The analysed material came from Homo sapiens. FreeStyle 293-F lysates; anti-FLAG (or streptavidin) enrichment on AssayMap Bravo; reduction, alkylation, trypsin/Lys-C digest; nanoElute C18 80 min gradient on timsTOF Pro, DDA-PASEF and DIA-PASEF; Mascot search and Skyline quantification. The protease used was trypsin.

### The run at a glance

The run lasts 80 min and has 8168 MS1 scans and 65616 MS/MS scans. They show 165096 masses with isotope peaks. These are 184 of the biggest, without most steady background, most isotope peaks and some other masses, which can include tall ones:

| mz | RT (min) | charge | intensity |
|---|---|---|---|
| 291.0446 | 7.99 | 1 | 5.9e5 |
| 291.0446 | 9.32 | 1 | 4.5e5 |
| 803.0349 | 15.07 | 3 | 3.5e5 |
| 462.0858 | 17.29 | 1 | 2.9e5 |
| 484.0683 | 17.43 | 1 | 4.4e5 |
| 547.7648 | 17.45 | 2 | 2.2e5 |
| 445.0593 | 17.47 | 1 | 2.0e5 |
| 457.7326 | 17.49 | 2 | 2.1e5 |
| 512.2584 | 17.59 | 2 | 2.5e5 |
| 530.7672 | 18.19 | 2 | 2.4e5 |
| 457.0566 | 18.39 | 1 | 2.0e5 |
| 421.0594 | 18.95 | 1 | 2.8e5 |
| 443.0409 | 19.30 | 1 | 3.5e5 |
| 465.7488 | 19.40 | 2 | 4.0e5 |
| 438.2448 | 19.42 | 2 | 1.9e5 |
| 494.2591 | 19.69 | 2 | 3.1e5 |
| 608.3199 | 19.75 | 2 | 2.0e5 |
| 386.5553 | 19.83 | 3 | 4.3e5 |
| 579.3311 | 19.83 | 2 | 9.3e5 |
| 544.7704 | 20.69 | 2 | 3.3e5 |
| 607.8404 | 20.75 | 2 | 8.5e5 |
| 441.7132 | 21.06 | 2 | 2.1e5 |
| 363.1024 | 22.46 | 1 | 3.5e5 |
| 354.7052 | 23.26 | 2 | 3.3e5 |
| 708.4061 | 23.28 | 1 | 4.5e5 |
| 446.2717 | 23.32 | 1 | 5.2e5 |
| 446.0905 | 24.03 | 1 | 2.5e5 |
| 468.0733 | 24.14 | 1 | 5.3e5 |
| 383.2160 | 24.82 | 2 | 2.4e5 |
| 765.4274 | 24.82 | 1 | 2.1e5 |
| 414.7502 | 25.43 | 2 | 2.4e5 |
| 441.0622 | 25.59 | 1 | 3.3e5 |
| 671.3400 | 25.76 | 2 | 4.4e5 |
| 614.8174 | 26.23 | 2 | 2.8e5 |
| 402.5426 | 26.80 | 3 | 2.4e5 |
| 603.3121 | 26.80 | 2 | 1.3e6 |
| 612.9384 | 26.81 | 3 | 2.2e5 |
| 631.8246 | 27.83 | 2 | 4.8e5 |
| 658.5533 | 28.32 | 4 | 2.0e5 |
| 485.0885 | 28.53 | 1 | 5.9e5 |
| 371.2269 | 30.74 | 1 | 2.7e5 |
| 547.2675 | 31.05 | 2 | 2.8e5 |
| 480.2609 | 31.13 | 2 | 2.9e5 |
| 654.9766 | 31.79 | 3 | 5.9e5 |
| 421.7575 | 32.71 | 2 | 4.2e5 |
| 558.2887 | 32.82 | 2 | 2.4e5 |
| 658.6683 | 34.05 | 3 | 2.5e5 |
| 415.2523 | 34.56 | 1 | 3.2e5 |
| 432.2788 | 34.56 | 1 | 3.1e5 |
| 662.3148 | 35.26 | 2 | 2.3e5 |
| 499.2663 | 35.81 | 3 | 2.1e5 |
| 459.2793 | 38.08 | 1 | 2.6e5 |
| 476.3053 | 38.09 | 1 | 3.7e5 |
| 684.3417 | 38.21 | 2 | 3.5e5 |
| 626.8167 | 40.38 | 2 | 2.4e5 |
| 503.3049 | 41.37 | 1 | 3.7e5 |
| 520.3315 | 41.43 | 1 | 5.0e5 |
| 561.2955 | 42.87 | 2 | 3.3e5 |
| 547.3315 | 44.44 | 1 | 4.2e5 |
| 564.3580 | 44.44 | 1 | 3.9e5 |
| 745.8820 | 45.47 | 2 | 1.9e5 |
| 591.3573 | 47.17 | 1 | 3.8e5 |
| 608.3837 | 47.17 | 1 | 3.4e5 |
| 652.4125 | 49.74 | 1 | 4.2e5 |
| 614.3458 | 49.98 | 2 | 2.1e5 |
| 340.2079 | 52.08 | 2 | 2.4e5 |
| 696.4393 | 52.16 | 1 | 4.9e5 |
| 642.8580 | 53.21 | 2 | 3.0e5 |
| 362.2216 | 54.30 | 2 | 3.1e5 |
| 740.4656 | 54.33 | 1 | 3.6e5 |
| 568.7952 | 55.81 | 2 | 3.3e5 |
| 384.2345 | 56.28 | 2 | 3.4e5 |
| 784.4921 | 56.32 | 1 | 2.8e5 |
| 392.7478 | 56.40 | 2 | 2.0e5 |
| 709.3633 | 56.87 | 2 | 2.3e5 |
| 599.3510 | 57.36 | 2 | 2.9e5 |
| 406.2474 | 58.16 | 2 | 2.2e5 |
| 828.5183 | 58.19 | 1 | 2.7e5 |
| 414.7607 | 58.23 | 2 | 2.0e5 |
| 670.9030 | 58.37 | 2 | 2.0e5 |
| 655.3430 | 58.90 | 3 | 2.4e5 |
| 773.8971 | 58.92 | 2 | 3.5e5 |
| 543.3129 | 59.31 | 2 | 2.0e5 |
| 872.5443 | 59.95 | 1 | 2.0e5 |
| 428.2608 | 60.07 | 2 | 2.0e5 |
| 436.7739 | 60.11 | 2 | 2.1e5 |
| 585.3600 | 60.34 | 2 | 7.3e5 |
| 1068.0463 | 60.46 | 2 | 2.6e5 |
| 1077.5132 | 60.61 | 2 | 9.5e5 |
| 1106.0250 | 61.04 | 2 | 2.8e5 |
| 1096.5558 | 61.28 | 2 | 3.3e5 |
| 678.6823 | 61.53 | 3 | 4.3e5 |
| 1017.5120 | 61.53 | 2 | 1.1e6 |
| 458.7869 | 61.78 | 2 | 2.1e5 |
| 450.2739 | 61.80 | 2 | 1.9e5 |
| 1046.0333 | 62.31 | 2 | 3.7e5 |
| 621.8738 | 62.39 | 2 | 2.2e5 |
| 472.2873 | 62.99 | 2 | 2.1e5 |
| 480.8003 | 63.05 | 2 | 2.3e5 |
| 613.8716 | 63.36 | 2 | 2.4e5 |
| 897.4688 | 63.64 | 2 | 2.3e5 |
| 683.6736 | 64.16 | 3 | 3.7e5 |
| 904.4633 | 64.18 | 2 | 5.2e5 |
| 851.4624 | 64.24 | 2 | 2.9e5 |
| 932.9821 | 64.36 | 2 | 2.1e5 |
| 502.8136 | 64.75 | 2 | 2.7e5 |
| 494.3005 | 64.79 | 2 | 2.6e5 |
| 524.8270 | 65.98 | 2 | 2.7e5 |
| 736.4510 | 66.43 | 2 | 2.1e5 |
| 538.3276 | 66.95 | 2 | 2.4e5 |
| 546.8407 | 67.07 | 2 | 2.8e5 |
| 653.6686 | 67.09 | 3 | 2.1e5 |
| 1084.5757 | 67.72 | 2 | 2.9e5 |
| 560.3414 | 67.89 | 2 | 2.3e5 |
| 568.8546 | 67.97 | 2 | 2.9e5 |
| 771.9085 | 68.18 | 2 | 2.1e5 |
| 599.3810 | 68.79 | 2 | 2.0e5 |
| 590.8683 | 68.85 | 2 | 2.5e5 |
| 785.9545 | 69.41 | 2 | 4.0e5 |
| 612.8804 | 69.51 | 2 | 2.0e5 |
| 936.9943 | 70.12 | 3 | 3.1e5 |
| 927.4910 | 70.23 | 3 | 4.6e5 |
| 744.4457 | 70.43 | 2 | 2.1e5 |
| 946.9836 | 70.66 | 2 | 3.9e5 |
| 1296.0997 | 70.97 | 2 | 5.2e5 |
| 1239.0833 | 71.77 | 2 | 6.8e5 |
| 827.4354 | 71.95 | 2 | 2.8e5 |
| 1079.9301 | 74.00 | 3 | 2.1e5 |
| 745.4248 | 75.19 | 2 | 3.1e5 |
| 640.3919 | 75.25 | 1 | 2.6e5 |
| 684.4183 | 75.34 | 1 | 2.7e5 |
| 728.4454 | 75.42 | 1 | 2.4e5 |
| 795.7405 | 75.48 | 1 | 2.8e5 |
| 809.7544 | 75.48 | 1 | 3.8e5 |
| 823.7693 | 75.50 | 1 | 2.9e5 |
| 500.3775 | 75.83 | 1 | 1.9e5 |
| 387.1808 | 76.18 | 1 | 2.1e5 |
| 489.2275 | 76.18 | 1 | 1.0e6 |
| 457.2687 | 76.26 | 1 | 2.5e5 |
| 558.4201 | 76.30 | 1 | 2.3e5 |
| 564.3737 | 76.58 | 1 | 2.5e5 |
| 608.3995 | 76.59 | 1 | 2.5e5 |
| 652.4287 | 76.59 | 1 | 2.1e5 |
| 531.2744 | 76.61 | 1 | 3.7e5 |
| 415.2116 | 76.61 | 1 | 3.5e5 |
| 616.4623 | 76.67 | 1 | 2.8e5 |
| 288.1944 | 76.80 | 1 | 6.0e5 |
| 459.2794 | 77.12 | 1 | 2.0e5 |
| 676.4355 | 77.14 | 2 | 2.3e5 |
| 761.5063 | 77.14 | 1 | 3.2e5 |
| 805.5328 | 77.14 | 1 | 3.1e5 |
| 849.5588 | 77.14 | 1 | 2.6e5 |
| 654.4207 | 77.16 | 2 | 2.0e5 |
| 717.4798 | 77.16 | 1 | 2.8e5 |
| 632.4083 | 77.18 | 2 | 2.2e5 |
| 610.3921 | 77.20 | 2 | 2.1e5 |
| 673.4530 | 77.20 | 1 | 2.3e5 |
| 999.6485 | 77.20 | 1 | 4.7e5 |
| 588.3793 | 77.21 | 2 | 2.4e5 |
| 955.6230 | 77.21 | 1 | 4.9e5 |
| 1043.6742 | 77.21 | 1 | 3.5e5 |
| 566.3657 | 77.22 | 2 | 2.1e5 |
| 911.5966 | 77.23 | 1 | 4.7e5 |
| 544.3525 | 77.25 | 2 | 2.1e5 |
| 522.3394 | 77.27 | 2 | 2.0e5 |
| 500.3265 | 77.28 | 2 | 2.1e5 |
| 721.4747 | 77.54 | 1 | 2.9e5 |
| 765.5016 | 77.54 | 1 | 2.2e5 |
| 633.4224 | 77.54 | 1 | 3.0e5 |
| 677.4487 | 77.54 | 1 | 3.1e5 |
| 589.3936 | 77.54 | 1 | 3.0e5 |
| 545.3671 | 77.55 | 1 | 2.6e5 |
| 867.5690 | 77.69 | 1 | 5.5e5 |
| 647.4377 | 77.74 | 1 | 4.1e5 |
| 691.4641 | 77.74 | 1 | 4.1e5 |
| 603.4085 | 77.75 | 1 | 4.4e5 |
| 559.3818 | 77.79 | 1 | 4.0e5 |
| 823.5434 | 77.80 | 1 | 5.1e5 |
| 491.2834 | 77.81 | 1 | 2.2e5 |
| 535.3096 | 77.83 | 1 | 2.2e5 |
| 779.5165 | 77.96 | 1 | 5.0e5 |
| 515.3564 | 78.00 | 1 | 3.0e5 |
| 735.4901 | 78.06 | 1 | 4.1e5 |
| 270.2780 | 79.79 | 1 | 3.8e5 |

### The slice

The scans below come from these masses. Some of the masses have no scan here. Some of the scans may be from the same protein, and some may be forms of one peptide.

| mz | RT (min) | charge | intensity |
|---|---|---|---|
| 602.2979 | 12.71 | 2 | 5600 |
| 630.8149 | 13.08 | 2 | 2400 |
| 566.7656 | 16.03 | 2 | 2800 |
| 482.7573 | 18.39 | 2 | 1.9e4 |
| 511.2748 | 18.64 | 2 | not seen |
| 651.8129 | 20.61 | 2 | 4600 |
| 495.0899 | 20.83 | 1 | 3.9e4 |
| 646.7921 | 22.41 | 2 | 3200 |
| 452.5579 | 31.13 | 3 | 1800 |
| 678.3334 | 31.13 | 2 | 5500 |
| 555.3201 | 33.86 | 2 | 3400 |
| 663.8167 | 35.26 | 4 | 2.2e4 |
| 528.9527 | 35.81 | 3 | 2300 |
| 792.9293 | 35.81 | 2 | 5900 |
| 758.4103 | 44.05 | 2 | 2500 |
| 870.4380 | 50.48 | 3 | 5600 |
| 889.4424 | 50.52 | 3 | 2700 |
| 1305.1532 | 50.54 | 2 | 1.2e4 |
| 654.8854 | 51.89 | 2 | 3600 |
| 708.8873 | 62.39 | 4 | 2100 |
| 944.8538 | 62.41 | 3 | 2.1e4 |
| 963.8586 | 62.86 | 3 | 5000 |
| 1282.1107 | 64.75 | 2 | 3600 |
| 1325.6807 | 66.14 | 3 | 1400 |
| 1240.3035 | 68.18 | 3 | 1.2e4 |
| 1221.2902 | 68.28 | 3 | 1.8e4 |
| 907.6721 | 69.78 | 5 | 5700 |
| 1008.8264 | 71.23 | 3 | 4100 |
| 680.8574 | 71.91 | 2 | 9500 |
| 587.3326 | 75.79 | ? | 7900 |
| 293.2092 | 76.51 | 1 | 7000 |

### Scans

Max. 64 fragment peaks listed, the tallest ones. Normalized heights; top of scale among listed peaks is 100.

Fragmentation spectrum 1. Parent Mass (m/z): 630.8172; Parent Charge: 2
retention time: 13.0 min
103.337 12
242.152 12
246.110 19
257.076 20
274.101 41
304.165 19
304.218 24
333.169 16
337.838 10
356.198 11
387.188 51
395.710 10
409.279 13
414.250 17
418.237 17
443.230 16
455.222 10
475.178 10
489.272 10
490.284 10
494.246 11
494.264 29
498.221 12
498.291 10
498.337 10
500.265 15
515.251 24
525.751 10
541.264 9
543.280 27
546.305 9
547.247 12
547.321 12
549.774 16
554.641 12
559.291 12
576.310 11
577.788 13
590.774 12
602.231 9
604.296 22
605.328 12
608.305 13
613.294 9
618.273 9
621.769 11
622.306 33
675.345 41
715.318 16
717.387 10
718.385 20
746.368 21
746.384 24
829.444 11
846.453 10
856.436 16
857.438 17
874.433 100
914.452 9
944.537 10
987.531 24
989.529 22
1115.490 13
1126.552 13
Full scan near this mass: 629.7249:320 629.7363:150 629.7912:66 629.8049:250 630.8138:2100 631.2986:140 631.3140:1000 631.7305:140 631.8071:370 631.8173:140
Interpretation: (+57.02)-SEIQAEQDRK
Confidence in the match: low, 60%
Labelled peaks: y_3+ 418.237 | y_4+ 546.305 | y_5+ 675.345 | y_6+ 746.384 | y_7+ 874.433 | y_8+ 987.531 | y_8++ 494.264 | b_2+ 274.101 | b_3+ 387.188 | b_4+ 515.251 | b_6+ 715.318 | y_7-H2O+ 856.436 | y_9-H2O++ 549.774 | b_4-NH3+ 498.221 | a_2+ 246.110 | precursor-NH3++ 622.306 | internal-IQ 242.152 | y_7-H2O+ isotope 857.438

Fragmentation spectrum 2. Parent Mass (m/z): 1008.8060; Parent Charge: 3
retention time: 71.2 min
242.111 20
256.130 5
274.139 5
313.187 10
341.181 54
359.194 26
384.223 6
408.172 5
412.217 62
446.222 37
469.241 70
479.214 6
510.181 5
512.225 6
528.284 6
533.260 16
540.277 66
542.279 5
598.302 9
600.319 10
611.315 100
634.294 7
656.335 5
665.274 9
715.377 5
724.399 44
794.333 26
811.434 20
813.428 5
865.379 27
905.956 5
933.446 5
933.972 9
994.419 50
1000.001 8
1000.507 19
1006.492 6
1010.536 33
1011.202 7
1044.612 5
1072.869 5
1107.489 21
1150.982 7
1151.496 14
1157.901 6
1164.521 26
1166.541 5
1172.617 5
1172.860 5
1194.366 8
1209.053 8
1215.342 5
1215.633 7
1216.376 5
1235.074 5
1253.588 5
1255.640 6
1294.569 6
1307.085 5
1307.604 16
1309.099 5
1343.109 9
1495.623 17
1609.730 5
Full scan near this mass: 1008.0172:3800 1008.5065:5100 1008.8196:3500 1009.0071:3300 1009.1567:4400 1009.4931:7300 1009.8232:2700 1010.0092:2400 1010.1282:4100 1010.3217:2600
Interpretation: (+42.01)-AQVAGAALSQAGWYLSDEGIEAC(+57.02)TSSPDK
Confidence in the match: very high, 99%
Labelled peaks: y_3+ 359.194 | y_4+ 446.222 | y_5+ 533.260 | y_6+ 634.294 | y_7+ 794.333 | y_8+ 865.379 | y_9+ 994.419 | y_10+ 1107.489 | y_11+ 1164.521 | y_14+ 1495.623 | y_21++ 1150.982 | y_25++ 1307.085 | b_2+ 242.111 | b_3+ 341.181 | b_4+ 412.217 | b_5+ 469.241 | b_6+ 540.277 | b_7+ 611.315 | b_8+ 724.399 | b_9+ 811.434 | b_11+ 1010.536 | a_3+ 313.187 | a_4+ 384.223 | internal-YLSD 479.214

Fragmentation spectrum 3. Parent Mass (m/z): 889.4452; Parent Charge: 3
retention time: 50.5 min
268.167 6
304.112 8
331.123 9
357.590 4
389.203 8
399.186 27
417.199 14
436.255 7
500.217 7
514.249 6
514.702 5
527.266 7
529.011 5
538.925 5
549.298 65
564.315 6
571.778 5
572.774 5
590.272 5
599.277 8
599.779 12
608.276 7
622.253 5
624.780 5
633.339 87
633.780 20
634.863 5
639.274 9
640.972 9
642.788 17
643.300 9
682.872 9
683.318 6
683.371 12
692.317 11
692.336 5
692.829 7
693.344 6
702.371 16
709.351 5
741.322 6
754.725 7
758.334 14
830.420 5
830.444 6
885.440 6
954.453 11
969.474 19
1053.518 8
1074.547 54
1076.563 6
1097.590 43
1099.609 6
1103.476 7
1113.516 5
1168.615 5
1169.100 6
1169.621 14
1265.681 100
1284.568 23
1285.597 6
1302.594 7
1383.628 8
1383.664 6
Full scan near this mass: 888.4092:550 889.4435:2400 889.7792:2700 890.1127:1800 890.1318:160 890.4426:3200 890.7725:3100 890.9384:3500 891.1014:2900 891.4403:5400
Interpretation: (+57.02)-GDTPASATAGDTLSVPAPAVQPEESLK
Confidence in the match: very low, 30%
Labelled peaks: y_6+ 702.371 | y_7+ 830.420 | y_10+ 1097.590 | y_10++ 549.298 | y_11+ 1168.615 | y_12+ 1265.681 | y_12++ 633.339 | y_13++ 682.872 | b_3+ 331.123 | b_8+ 758.334 | b_14+ 1302.594 | b_7-H2O+ 639.274 | b_14-H2O+ 1284.568 | b_15-H2O+ 1383.628 | internal-VPA 268.167 | internal-DTLS 417.199 | internal-PAPAV 436.255 | internal-PAPAVQ 564.315 | y_13++ isotope 683.371

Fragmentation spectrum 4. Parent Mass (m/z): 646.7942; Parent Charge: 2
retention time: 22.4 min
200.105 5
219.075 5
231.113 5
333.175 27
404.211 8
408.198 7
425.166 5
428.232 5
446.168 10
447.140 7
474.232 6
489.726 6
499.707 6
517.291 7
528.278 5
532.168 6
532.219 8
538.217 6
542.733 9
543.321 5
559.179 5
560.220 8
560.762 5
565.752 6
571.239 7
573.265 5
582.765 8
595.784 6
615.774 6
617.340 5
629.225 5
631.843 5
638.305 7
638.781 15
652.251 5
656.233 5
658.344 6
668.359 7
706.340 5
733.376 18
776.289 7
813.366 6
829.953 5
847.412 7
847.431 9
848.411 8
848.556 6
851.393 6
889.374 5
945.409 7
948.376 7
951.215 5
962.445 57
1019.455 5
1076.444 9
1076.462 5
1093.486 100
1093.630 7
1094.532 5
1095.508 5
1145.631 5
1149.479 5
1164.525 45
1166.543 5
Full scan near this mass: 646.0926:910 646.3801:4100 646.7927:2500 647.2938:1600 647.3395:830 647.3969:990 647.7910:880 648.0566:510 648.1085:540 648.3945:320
Interpretation: (+57.02)-AAMDNSEIAGEK
Confidence in the match: high, 85%
Labelled peaks: y_3+ 333.175 | y_4+ 404.211 | y_5+ 517.291 | y_7+ 733.376 | y_8+ 847.412 | y_9+ 962.445 | y_10+ 1093.486 | y_11+ 1164.525 | y_11++ 582.765 | b_2+ 200.105 | b_4+ 446.168 | b_5+ 560.220 | b_7+ 776.289 | b_8+ 889.374 | y_9-NH3+ 945.409 | y_10-NH3+ 1076.462 | b_6-H2O+ 629.225 | a_5+ 532.219

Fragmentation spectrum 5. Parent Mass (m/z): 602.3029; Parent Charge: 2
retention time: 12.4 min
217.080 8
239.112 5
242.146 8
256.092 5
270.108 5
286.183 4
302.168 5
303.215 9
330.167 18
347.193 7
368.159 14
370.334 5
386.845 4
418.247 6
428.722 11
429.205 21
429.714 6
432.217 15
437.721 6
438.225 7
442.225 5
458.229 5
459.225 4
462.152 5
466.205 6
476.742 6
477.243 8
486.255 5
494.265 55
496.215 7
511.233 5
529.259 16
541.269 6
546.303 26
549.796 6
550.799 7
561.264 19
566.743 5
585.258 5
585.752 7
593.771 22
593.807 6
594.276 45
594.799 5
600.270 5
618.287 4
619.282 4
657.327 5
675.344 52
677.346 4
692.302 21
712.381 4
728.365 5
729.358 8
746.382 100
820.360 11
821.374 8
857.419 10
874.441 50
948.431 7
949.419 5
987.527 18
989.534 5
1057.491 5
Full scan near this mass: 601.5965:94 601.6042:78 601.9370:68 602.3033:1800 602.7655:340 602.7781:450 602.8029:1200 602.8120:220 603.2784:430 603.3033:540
Interpretation: SEIQAEQDRK
Confidence in the match: very high, 99%
Labelled peaks: y_2+ 303.215 | y_3+ 418.247 | y_4+ 546.303 | y_5+ 675.344 | y_6+ 746.382 | y_7+ 874.441 | y_7++ 437.721 | y_8+ 987.527 | y_8++ 494.265 | b_2+ 217.080 | b_3+ 330.167 | b_4+ 458.229 | b_5+ 529.259 | b_9+ 1057.491 | y_2-NH3+ 286.183 | y_5-H2O+ 657.327 | y_6-H2O+ 728.365 | y_6-NH3+ 729.358 | y_7-NH3+ 857.419 | y_7-H2O++ 428.722 | y_7-NH3++ 429.205 | a_3+ 302.168 | y_7++ isotope 438.225

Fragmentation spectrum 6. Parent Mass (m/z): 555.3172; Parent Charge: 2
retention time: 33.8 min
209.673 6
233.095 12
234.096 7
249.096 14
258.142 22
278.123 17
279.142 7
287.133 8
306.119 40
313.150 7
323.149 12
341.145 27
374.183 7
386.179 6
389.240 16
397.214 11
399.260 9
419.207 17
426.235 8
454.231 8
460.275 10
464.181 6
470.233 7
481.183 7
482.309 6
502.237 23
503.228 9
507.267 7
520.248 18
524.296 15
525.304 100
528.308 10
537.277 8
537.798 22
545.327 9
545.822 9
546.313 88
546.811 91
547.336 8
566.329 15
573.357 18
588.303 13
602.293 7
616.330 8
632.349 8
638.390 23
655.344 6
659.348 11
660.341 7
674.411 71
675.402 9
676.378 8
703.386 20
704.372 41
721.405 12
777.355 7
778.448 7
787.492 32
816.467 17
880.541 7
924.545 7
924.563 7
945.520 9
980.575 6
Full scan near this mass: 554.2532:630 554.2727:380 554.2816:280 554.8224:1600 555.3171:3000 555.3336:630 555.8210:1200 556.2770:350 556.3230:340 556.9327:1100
Interpretation: QH(+57.02)ITLALEK
Confidence in the match: low, 45%
Runners-up: (+57.02)-QHITLALEK, very low, 35%
Labelled peaks (best match): y_3+ 389.240 | y_4+ 460.275 | y_5+ 573.357 | y_6+ 674.411 | y_7+ 787.492 | b_2+ 323.149 | b_4+ 537.277 | b_6+ 721.405 | y_2-H2O+ 258.142 | b_2-NH3+ 306.119 | b_3-NH3+ 419.207 | b_4-NH3+ 520.248 | b_5-H2O+ 632.349 | b_6-H2O+ 703.386 | b_6-NH3+ 704.372 | b_7-H2O+ 816.467 | b_8-H2O+ 945.520 | precursor-H2O++ 546.313 | precursor-NH3++ 546.811 | internal-ITLA 399.260

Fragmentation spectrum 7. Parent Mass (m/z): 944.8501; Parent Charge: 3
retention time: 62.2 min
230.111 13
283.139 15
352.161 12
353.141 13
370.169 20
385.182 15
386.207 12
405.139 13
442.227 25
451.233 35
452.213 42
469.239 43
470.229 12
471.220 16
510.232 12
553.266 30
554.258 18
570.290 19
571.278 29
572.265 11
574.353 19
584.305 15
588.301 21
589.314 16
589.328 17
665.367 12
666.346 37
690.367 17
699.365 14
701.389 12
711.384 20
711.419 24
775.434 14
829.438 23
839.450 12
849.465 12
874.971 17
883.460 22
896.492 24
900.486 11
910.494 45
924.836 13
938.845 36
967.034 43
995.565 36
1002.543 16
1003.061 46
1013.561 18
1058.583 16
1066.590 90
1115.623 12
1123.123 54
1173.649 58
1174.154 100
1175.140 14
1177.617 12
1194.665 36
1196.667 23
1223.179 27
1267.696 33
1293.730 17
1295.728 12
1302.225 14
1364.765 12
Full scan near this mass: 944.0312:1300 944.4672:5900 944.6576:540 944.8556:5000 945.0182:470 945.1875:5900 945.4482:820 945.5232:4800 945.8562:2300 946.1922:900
Interpretation: QTASVTLQAIAAQNAAVQAVNAHSNILK
Confidence in the match: very high, 99%
Labelled peaks: y_5+ 574.353 | y_6+ 711.419 | y_8+ 896.492 | y_9+ 995.565 | y_10+ 1066.590 | y_11+ 1194.665 | y_12+ 1293.730 | y_13+ 1364.765 | y_15++ 775.434 | y_16++ 839.450 | y_17++ 874.971 | y_18++ 910.494 | y_19++ 967.034 | y_20++ 1002.543 | y_22++ 1123.123 | y_23++ 1173.649 | y_24++ 1223.179 | y_26++ 1302.225 | b_2+ 230.111 | b_6+ 588.301 | b_7+ 701.389 | b_8+ 829.438 | b_9+ 900.486 | b_10+ 1013.561 | y_11-NH3+ 1177.617 | y_11-NH3++ 589.314 | b_3-H2O+ 283.139 | b_4-H2O+ 370.169 | b_5-H2O+ 469.239 | b_5-NH3+ 470.229 | b_6-H2O+ 570.290 | b_6-NH3+ 571.278 | b_9-NH3+ 883.460 | precursor-H2O+++ 938.845 | internal-AAQN 385.182 | y_23++ isotope 1174.154

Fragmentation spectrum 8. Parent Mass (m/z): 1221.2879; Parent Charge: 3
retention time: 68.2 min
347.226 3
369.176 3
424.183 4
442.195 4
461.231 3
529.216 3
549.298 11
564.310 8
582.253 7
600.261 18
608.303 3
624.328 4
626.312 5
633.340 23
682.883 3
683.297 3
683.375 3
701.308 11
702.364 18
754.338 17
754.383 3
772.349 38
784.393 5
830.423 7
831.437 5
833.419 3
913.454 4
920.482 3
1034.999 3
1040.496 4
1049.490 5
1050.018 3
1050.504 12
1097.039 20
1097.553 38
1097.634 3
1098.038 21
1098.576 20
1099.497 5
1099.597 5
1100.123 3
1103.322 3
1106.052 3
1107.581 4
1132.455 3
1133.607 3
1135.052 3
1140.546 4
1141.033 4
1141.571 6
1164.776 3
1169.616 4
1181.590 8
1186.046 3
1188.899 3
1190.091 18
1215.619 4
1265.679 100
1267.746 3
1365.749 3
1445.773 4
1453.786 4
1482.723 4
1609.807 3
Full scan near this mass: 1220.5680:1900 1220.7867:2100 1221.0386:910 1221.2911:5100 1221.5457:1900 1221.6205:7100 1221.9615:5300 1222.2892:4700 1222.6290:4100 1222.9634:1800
Interpretation: GDTPASATAPTEAAQIISAAGDTLSVPAPAVQPEESLK
Confidence in the match: high, 90%
Labelled peaks: y_3+ 347.226 | y_6+ 702.364 | y_7+ 830.423 | y_10++ 549.298 | y_12+ 1265.679 | y_12++ 633.340 | y_13++ 682.883 | y_29++ 1445.773 | b_5+ 442.195 | b_6+ 529.216 | b_7+ 600.261 | b_8+ 701.308 | b_9+ 772.349 | b_12+ 1099.497 | b_16+ 1482.723 | y_12-H2O++ 624.328 | b_5-H2O+ 424.183 | b_7-H2O+ 582.253 | b_8-H2O+ 683.297 | b_9-H2O+ 754.338 | precursor-NH3+++ 1215.619

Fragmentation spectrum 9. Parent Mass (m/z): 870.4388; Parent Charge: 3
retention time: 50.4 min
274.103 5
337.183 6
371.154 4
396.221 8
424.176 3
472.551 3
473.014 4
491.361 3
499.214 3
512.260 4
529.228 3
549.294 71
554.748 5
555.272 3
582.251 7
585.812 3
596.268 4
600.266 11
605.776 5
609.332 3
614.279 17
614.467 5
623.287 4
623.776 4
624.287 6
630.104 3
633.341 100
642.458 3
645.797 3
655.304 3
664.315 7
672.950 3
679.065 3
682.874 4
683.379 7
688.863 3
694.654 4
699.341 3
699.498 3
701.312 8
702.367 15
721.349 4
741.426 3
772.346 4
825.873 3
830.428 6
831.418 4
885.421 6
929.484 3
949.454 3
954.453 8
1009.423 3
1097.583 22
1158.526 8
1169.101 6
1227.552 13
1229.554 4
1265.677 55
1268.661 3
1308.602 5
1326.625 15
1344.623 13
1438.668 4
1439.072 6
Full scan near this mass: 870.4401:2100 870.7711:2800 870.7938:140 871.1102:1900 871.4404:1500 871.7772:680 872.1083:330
Interpretation: GDTPASATAGDTLSVPAPAVQPEESLK
Confidence in the match: very high, 99%
Labelled peaks: y_6+ 702.367 | y_7+ 830.428 | y_8+ 929.484 | y_10+ 1097.583 | y_10++ 549.294 | y_12+ 1265.677 | y_12++ 633.341 | y_13++ 682.874 | b_3+ 274.103 | b_4+ 371.154 | b_6+ 529.228 | b_7+ 600.266 | b_8+ 701.312 | b_9+ 772.346 | b_13+ 1158.526 | b_15+ 1344.623 | b_5-H2O+ 424.176 | b_7-H2O+ 582.251 | b_14-H2O+ 1227.552 | b_15-H2O+ 1326.625 | internal-PAVQ 396.221 | y_13++ isotope 683.379

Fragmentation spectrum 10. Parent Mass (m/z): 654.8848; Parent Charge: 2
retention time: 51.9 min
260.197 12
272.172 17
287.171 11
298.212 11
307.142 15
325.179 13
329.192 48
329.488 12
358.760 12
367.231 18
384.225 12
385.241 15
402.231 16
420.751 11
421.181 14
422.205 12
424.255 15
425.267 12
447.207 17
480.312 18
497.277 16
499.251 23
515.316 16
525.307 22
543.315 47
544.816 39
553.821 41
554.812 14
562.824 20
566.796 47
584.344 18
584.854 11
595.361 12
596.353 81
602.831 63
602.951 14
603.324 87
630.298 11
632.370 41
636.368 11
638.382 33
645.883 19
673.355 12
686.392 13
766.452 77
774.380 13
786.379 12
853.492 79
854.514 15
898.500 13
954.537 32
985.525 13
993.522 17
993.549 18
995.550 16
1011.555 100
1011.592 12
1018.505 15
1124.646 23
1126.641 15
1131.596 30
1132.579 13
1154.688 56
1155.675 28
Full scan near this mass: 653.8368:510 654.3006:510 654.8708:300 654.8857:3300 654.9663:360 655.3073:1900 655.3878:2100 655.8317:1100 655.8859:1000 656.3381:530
Interpretation: ALLGTSLGPGLGPR
Confidence in the match: very high, 99%
Labelled peaks: y_2+ 272.172 | y_3+ 329.192 | y_6+ 596.353 | y_8+ 766.452 | y_9+ 853.492 | y_10+ 954.537 | y_11+ 1011.555 | y_12+ 1124.646 | y_12++ 562.824 | b_3+ 298.212 | b_6+ 543.315 | y_11-H2O+ 993.549 | y_11-H2O++ 497.277 | y_12-H2O++ 553.821 | b_6-H2O+ 525.307 | b_7-H2O+ 638.382 | a_6+ 515.316 | precursor-H2O++ 645.883 | internal-LLGT 385.241

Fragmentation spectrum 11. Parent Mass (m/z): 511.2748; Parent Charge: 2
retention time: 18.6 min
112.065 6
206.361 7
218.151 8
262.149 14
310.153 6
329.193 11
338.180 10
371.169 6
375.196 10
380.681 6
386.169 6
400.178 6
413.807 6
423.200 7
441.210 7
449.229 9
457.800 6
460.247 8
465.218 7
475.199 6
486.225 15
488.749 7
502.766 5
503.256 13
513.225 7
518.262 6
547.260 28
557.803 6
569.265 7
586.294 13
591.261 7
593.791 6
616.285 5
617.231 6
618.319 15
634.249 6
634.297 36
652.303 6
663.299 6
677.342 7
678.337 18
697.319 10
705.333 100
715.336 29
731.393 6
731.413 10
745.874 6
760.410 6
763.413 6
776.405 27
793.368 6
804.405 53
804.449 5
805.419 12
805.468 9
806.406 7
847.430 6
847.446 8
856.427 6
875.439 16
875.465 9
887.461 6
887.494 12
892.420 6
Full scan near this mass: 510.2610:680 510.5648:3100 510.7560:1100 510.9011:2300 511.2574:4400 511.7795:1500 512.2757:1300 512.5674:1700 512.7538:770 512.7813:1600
Interpretation: (+57.02)-RAFDSAVAK
Confidence in the match: very low, 30%
Runners-up: RAFD(+57.02)SAVAK, very low, 5%
Labelled peaks (best match): y_2+ 218.151 | b_4+ 547.260 | b_5+ 634.297 | b_6+ 705.333 | b_7+ 804.405 | b_8+ 875.439 | b_5-H2O+ 616.285 | a_6+ 677.342 | a_7+ 776.405 | a_8+ 847.446 | precursor-NH3++ 502.766

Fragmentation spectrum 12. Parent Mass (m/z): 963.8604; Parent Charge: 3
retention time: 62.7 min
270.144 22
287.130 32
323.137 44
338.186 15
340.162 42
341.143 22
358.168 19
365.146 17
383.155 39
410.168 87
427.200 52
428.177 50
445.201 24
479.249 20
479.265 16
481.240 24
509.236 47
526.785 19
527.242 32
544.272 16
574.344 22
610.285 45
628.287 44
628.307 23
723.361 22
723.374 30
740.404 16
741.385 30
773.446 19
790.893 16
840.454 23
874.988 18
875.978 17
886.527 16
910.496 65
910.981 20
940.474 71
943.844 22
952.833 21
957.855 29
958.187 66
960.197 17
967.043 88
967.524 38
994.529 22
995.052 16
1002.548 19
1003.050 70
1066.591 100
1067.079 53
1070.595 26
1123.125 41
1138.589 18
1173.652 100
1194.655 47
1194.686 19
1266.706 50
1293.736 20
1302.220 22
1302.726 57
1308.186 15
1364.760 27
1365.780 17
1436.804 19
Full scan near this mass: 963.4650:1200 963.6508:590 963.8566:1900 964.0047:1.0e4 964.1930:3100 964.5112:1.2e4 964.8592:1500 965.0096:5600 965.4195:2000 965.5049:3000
Interpretation: unknown

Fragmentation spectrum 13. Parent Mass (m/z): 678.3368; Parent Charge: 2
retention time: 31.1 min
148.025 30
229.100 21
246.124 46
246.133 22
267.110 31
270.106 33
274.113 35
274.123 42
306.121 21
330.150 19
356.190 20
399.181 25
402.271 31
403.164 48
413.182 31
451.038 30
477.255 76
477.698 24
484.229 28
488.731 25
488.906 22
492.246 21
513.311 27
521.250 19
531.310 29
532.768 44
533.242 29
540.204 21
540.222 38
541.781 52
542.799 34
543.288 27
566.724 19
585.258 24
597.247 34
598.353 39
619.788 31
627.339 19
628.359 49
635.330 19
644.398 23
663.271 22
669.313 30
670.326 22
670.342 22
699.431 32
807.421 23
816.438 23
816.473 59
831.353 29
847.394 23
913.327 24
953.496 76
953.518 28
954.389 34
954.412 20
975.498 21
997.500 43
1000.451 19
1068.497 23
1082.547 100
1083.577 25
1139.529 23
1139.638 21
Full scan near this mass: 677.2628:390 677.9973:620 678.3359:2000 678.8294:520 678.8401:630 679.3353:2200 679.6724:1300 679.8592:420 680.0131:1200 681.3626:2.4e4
Interpretation: C(+57.02)IEHGDLELAAK
Confidence in the match: very high, 99%
Labelled peaks: y_4+ 402.271 | y_5+ 531.310 | y_6+ 644.398 | y_8+ 816.438 | y_9+ 953.496 | y_9++ 477.255 | y_10+ 1082.547 | y_10++ 541.781 | b_2+ 274.123 | b_3+ 403.164 | b_4+ 540.222 | b_5+ 597.247 | b_7++ 413.182 | b_8+ 954.389 | b_8++ 477.698 | y_5-H2O+ 513.311 | y_10-H2O++ 532.768 | a_2+ 246.124

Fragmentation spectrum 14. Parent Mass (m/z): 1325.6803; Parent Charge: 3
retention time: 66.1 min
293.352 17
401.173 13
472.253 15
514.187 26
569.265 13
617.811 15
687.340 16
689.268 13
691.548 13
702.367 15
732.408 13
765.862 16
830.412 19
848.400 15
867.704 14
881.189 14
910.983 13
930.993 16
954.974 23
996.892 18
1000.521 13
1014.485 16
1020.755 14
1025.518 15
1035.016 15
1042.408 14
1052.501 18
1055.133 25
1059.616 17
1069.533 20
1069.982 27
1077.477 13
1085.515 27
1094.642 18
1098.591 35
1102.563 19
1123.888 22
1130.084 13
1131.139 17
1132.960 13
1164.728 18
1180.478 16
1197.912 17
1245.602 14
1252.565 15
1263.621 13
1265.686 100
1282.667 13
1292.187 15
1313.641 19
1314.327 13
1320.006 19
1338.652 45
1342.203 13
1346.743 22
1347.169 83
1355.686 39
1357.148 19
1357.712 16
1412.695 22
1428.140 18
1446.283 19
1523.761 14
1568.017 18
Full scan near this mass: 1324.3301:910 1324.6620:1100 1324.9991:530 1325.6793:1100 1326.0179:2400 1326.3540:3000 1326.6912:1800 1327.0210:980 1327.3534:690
Interpretation: (+57.02)-QKGDTPASATAPTEAAQIISAAGDTLSVPAPAVQPEESLK
Confidence in the match: very low, 30%
Labelled peaks: y_6+ 702.367 | y_7+ 830.412 | y_9+ 1000.521 | y_12+ 1265.686 | b_10+ 1014.485 | b_11+ 1085.515 | b_19++ 954.974 | b_22++ 1069.533 | b_28++ 1355.686 | b_32++ 1523.761 | y_13-H2O+ 1346.743 | y_18-NH3++ 910.983 | b_5-H2O+ 569.265 | b_21-NH3++ 1025.518 | b_28-NH3++ 1347.169 | precursor-NH3+++ 1320.006

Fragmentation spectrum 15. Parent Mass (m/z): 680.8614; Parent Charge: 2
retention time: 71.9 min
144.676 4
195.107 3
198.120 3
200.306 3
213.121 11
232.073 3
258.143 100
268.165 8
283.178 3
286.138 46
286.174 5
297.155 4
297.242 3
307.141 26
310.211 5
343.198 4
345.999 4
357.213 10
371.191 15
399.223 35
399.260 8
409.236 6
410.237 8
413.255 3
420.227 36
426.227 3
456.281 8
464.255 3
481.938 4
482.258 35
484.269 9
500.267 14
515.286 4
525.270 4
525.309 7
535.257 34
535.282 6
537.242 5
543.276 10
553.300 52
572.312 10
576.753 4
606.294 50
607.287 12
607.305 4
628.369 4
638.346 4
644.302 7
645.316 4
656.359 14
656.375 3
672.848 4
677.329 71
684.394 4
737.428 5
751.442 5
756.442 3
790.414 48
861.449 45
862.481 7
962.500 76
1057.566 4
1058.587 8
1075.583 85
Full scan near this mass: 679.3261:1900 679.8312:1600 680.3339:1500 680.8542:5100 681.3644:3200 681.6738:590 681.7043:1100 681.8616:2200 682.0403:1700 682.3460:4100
Interpretation: (+57.02)-DILTAIAADLC(+57.02)K
Confidence in the match: moderate, 70%
Labelled peaks: y_2+ 307.141 | y_3+ 420.227 | y_4+ 535.257 | y_5+ 606.294 | y_6+ 677.329 | y_7+ 790.414 | y_8+ 861.449 | y_9+ 962.500 | y_10+ 1075.583 | b_2+ 286.138 | b_3+ 399.223 | b_4+ 500.267 | b_6+ 684.394 | y_10-H2O+ 1057.566 | b_4-H2O+ 482.258 | b_5-H2O+ 553.300 | b_7-H2O+ 737.428 | a_2+ 258.143 | internal-LTA-H2O 268.165 | internal-LTA 286.174 | internal-TAIA 357.213 | internal-IAAD 371.191 | internal-ILTA 399.260

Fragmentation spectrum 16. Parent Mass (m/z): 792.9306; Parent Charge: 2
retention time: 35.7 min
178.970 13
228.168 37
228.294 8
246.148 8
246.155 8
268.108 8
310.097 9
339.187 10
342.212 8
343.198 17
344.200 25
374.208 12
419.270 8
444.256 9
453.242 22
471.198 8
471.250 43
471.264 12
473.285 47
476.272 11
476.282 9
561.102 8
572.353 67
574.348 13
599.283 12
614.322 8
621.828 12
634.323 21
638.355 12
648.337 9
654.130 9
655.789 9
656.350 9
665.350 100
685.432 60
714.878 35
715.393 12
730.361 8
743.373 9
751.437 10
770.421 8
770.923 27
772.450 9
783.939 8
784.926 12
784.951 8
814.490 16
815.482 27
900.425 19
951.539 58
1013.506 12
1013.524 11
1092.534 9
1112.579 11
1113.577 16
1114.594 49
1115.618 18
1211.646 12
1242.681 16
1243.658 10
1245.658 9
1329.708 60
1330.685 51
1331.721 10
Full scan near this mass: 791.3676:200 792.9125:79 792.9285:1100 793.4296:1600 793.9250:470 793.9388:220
Interpretation: (+57.02)-VVSQYHELVVQAR
Confidence in the match: high, 90%
Labelled peaks: y_2+ 246.155 | y_3+ 374.208 | y_4+ 473.285 | y_5+ 572.353 | y_6+ 685.432 | y_7+ 814.490 | y_8+ 951.539 | y_8++ 476.272 | y_9+ 1114.594 | y_10+ 1242.681 | y_10++ 621.828 | y_11+ 1329.708 | y_11++ 665.350 | y_12++ 714.878 | b_3+ 343.198 | b_4+ 471.250 | b_5+ 634.323 | b_7+ 900.425 | b_8+ 1013.506 | b_9+ 1112.579 | b_10+ 1211.646 | y_11-H2O++ 656.350 | b_4-H2O+ 453.242 | a_2+ 228.168

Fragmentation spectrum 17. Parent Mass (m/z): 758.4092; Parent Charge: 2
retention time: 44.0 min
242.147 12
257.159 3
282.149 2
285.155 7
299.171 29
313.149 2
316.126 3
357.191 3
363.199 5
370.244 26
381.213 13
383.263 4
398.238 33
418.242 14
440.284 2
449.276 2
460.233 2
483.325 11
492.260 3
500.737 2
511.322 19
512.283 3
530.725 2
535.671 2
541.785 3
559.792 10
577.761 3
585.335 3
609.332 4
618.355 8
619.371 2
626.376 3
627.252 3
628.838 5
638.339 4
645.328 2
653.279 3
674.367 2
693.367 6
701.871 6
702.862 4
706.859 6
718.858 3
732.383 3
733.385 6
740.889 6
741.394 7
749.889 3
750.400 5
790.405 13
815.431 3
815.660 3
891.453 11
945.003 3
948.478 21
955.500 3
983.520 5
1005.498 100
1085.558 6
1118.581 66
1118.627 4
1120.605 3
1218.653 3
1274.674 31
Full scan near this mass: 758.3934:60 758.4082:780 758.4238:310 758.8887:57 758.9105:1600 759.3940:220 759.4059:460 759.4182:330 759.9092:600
Interpretation: LQGVLGGTGDSLGVSR
Confidence in the match: very high, 99%
Labelled peaks: y_4+ 418.242 | y_6+ 618.355 | y_7+ 733.385 | y_8+ 790.405 | y_9+ 891.453 | y_10+ 948.478 | y_11+ 1005.498 | y_12+ 1118.581 | y_12++ 559.792 | y_13++ 609.332 | y_14+ 1274.674 | y_15++ 701.871 | b_2+ 242.147 | b_3+ 299.171 | b_4+ 398.238 | b_5+ 511.322 | y_14-H2O++ 628.838 | y_15-NH3++ 693.367 | b_3-NH3+ 282.149 | b_4-NH3+ 381.213 | a_4+ 370.244 | a_5+ 483.325 | precursor-NH3++ 749.889 | internal-QGV 285.155

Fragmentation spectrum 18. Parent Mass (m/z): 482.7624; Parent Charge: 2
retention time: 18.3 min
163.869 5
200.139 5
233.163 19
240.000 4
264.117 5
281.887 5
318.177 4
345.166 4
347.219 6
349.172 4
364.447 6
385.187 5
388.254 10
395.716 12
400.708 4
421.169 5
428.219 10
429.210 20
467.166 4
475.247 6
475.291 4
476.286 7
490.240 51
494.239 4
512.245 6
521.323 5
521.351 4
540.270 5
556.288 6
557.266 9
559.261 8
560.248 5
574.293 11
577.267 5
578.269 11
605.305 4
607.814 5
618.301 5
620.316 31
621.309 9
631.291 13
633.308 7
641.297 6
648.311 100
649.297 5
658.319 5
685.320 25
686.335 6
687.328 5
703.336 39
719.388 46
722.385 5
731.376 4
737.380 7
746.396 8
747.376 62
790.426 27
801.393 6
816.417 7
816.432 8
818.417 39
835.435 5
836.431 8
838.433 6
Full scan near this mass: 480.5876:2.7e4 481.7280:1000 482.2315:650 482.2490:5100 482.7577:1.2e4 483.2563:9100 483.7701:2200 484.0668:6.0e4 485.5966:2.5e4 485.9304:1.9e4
Interpretation: RAFDSAVAK
Confidence in the match: very high, 99%
Labelled peaks: y_4+ 388.254 | y_5+ 475.291 | y_7+ 737.380 | b_4+ 490.240 | b_5+ 577.267 | b_6+ 648.311 | b_7+ 747.376 | b_8+ 818.417 | y_2-H2O+ 200.139 | b_5-H2O+ 559.261 | b_5-NH3+ 560.248 | b_6-NH3+ 631.291 | b_8-NH3+ 801.393 | b_8-H2O++ 400.708 | a_3+ 347.219 | a_6+ 620.316 | internal-AFDS 421.169

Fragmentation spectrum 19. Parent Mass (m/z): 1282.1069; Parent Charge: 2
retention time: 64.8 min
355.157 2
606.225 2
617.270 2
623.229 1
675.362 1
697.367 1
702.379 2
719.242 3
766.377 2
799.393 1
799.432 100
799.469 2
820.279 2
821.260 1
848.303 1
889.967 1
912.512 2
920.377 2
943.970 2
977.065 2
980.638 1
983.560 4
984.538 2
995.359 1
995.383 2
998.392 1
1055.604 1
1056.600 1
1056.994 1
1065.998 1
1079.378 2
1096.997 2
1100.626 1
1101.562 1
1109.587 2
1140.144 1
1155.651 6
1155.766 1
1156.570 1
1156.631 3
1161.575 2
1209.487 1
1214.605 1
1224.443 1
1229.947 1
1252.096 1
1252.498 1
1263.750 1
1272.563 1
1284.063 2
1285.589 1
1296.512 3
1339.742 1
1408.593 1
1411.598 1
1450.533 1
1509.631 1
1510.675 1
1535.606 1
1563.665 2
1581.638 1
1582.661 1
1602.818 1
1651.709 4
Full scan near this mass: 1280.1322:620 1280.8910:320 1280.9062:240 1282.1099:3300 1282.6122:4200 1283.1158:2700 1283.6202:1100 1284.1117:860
Interpretation: (+57.02)-ANC(+57.02)SDNEFTQALTAAIPPESLTR
Confidence in the match: very low, 35%
Labelled peaks: y_6+ 702.379 | y_7+ 799.432 | y_8+ 912.512 | y_9+ 983.560 | y_11+ 1155.651 | y_13+ 1339.742 | b_6+ 719.242 | b_8+ 995.359 | b_10+ 1224.443 | b_12+ 1408.593 | b_13+ 1509.631 | b_15+ 1651.709 | b_9-NH3+ 1079.378 | b_14-NH3+ 1563.665

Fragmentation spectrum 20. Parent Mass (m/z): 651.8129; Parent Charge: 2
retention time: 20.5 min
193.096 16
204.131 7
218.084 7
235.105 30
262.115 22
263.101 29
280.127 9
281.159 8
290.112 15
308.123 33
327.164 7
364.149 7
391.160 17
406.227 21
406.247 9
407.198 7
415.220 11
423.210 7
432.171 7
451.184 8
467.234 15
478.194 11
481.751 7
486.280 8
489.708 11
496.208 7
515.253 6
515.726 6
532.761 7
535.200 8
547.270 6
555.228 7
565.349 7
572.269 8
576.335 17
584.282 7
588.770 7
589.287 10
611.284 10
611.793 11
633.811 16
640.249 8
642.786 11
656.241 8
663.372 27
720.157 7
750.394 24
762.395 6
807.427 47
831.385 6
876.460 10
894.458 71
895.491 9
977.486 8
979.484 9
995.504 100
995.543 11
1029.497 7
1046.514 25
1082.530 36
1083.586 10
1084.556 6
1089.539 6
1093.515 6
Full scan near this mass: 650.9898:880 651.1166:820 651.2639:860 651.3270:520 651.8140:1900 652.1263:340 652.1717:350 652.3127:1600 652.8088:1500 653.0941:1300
Interpretation: (+57.02)-YSTSGSSGLTTGK
Confidence in the match: high, 85%
Labelled peaks: y_2+ 204.131 | y_4+ 406.227 | y_6+ 576.335 | y_7+ 663.372 | y_8+ 750.394 | y_9+ 807.427 | y_10+ 894.458 | y_11+ 995.504 | y_12+ 1082.530 | b_2+ 308.123 | b_4+ 496.208 | b_6+ 640.249 | y_11-H2O+ 977.486 | y_12-H2O++ 532.761 | b_2-H2O+ 290.112 | b_3-H2O+ 391.160 | b_4-H2O+ 478.194 | a_1+ 193.096 | a_2+ 280.127

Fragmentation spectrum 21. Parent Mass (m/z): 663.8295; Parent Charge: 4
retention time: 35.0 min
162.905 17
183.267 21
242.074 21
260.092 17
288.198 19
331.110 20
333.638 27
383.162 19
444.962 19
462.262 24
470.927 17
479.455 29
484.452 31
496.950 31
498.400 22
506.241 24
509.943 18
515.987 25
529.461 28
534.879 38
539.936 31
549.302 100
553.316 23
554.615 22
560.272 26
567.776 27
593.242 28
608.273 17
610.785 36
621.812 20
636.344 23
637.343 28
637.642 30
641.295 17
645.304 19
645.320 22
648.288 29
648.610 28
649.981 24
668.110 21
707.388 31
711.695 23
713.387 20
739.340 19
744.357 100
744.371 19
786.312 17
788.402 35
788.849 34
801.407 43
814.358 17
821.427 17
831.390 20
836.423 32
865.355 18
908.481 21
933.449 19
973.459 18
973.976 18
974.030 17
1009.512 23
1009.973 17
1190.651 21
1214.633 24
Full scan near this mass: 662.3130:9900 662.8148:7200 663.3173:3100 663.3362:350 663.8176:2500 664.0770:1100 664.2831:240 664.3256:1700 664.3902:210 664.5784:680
Interpretation: no reliable match

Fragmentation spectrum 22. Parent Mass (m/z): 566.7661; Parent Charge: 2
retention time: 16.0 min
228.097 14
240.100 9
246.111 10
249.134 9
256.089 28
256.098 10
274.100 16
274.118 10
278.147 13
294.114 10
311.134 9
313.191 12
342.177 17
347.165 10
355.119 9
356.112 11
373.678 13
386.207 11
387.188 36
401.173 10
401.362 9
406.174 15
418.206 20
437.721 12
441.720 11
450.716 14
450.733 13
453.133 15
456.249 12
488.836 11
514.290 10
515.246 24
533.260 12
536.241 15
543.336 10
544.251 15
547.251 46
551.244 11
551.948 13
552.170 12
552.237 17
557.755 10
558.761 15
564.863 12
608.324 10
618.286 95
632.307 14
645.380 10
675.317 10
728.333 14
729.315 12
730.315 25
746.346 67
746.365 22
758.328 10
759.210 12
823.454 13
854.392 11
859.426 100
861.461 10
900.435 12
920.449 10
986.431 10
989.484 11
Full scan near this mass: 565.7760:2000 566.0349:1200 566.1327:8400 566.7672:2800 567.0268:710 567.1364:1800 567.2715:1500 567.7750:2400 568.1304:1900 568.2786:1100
Interpretation: (+57.02)-SEIQAEQDR
Confidence in the match: moderate, 75%
Labelled peaks: y_3+ 418.206 | y_4+ 547.251 | y_5+ 618.286 | y_6+ 746.346 | y_6++ 373.678 | y_7+ 859.426 | b_2+ 274.100 | b_3+ 387.188 | b_4+ 515.246 | y_3-NH3+ 401.173 | y_6-H2O+ 728.333 | y_6-NH3+ 729.315 | b_2-H2O+ 256.089 | a_2+ 246.111 | precursor-H2O++ 557.755 | internal-IQA 313.191

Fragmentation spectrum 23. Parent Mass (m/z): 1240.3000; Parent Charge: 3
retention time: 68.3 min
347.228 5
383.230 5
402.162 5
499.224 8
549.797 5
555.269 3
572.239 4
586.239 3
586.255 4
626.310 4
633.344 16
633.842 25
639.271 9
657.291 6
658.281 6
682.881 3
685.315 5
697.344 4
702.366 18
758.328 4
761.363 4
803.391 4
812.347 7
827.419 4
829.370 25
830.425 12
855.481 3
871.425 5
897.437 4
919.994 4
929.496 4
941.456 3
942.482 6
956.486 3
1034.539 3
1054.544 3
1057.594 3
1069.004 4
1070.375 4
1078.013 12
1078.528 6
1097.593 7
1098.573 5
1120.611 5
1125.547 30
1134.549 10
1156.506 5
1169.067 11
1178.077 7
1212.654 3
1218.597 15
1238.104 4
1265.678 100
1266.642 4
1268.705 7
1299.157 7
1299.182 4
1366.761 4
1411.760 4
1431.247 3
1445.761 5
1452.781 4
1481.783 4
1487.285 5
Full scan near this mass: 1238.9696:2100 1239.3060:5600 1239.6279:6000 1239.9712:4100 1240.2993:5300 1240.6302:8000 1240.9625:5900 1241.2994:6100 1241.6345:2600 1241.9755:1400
Interpretation: (+57.02)-GDTPASATAPTEAAQIISAAGDTLSVPAPAVQPEESLK
Confidence in the match: low, 40%
Labelled peaks: y_3+ 347.228 | y_6+ 702.366 | y_7+ 830.425 | y_8+ 929.496 | y_10+ 1097.593 | y_12+ 1265.678 | y_12++ 633.344 | y_13++ 682.881 | y_29++ 1445.761 | b_5+ 499.224 | b_6+ 586.239 | b_7+ 657.291 | b_8+ 758.328 | b_9+ 829.370 | b_12+ 1156.506 | b_7-H2O+ 639.271 | y_12++ isotope 633.842

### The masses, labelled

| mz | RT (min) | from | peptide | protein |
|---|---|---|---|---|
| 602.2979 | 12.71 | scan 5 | SEIQAEQDRK | IMMT |
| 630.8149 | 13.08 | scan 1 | (+57.02)-SEIQAEQDRK (uncertain) | IMMT, if the peptide is right |
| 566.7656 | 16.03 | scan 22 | (+57.02)-SEIQAEQDR (uncertain) | IMMT, if the peptide is right |
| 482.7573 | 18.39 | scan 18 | RAFDSAVAK | IMMT |
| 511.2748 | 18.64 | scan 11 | (+57.02)-RAFDSAVAK (only a guess) | IMMT, if the peptide is right |
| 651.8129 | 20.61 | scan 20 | (+57.02)-YSTSGSSGLTTGK | IMMT |
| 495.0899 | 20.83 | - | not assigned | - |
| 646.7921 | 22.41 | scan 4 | (+57.02)-AAMDNSEIAGEK | IMMT |
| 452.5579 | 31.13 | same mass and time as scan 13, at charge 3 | C(+57.02)IEHGDLELAAK | IMMT |
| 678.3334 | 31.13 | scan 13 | C(+57.02)IEHGDLELAAK | IMMT |
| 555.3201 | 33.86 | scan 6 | QH(+57.02)ITLALEK (only a guess) | IMMT, if the peptide is right |
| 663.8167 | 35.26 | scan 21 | not assigned | - |
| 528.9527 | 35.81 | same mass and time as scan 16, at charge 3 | (+57.02)-VVSQYHELVVQAR | IMMT |
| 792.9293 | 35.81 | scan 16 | (+57.02)-VVSQYHELVVQAR | IMMT |
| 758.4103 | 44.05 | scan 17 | LQGVLGGTGDSLGVSR | PEX6 |
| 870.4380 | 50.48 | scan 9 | GDTPASATAGDTLSVPAPAVQPEESLK | a variant or close relative of IMMT |
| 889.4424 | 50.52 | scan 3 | (+57.02)-GDTPASATAGDTLSVPAPAVQPEESLK (only a guess) | a variant or close relative of IMMT, if the peptide is right |
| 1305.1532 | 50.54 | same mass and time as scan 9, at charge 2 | GDTPASATAGDTLSVPAPAVQPEESLK | a variant or close relative of IMMT |
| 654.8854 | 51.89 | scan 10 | ALLGTSLGPGLGPR | PEX6 |
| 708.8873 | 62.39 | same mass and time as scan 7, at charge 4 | QTASVTLQAIAAQNAAVQAVNAHSNILK | IMMT |
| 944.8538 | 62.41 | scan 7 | QTASVTLQAIAAQNAAVQAVNAHSNILK | IMMT |
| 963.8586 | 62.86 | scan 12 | not assigned | - |
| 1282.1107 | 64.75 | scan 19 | (+57.02)-ANC(+57.02)SDNEFTQALTAAIPPESLTR (only a guess) | IMMT, if the peptide is right |
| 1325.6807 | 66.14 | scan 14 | (+57.02)-QKGDTPASATAPTEAAQIISAAGDTLSVPAPAVQPEESLK (only a guess) | IMMT, if the peptide is right |
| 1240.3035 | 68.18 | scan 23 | (+57.02)-GDTPASATAPTEAAQIISAAGDTLSVPAPAVQPEESLK (only a guess) | IMMT, if the peptide is right |
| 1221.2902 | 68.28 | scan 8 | GDTPASATAPTEAAQIISAAGDTLSVPAPAVQPEESLK | IMMT |
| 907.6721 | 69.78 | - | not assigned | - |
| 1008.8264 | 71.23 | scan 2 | (+42.01)-AQVAGAALSQAGWYLSDEGIEAC(+57.02)TSSPDK | TDRD3 |
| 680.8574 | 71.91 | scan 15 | (+57.02)-DILTAIAADLC(+57.02)K (uncertain) | ALDH3A2, if the peptide is right |
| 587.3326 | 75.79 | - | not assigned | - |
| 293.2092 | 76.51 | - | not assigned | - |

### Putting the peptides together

- Scans 4, 5, 7, 8, 9, 13, 16, 18 and 20: 9 peptides of MICOS complex subunit MIC60 (IMMT, Q16891) or of its close relatives. Scans 1, 3, 6, 11, 14, 19, 22 and 23 may belong here too.
- Scans 10 and 17: 2 peptides of Peroxisomal ATPase PEX6 (PEX6, Q13608). These scans cover residues 106-119 and 194-209 of its 980 residues.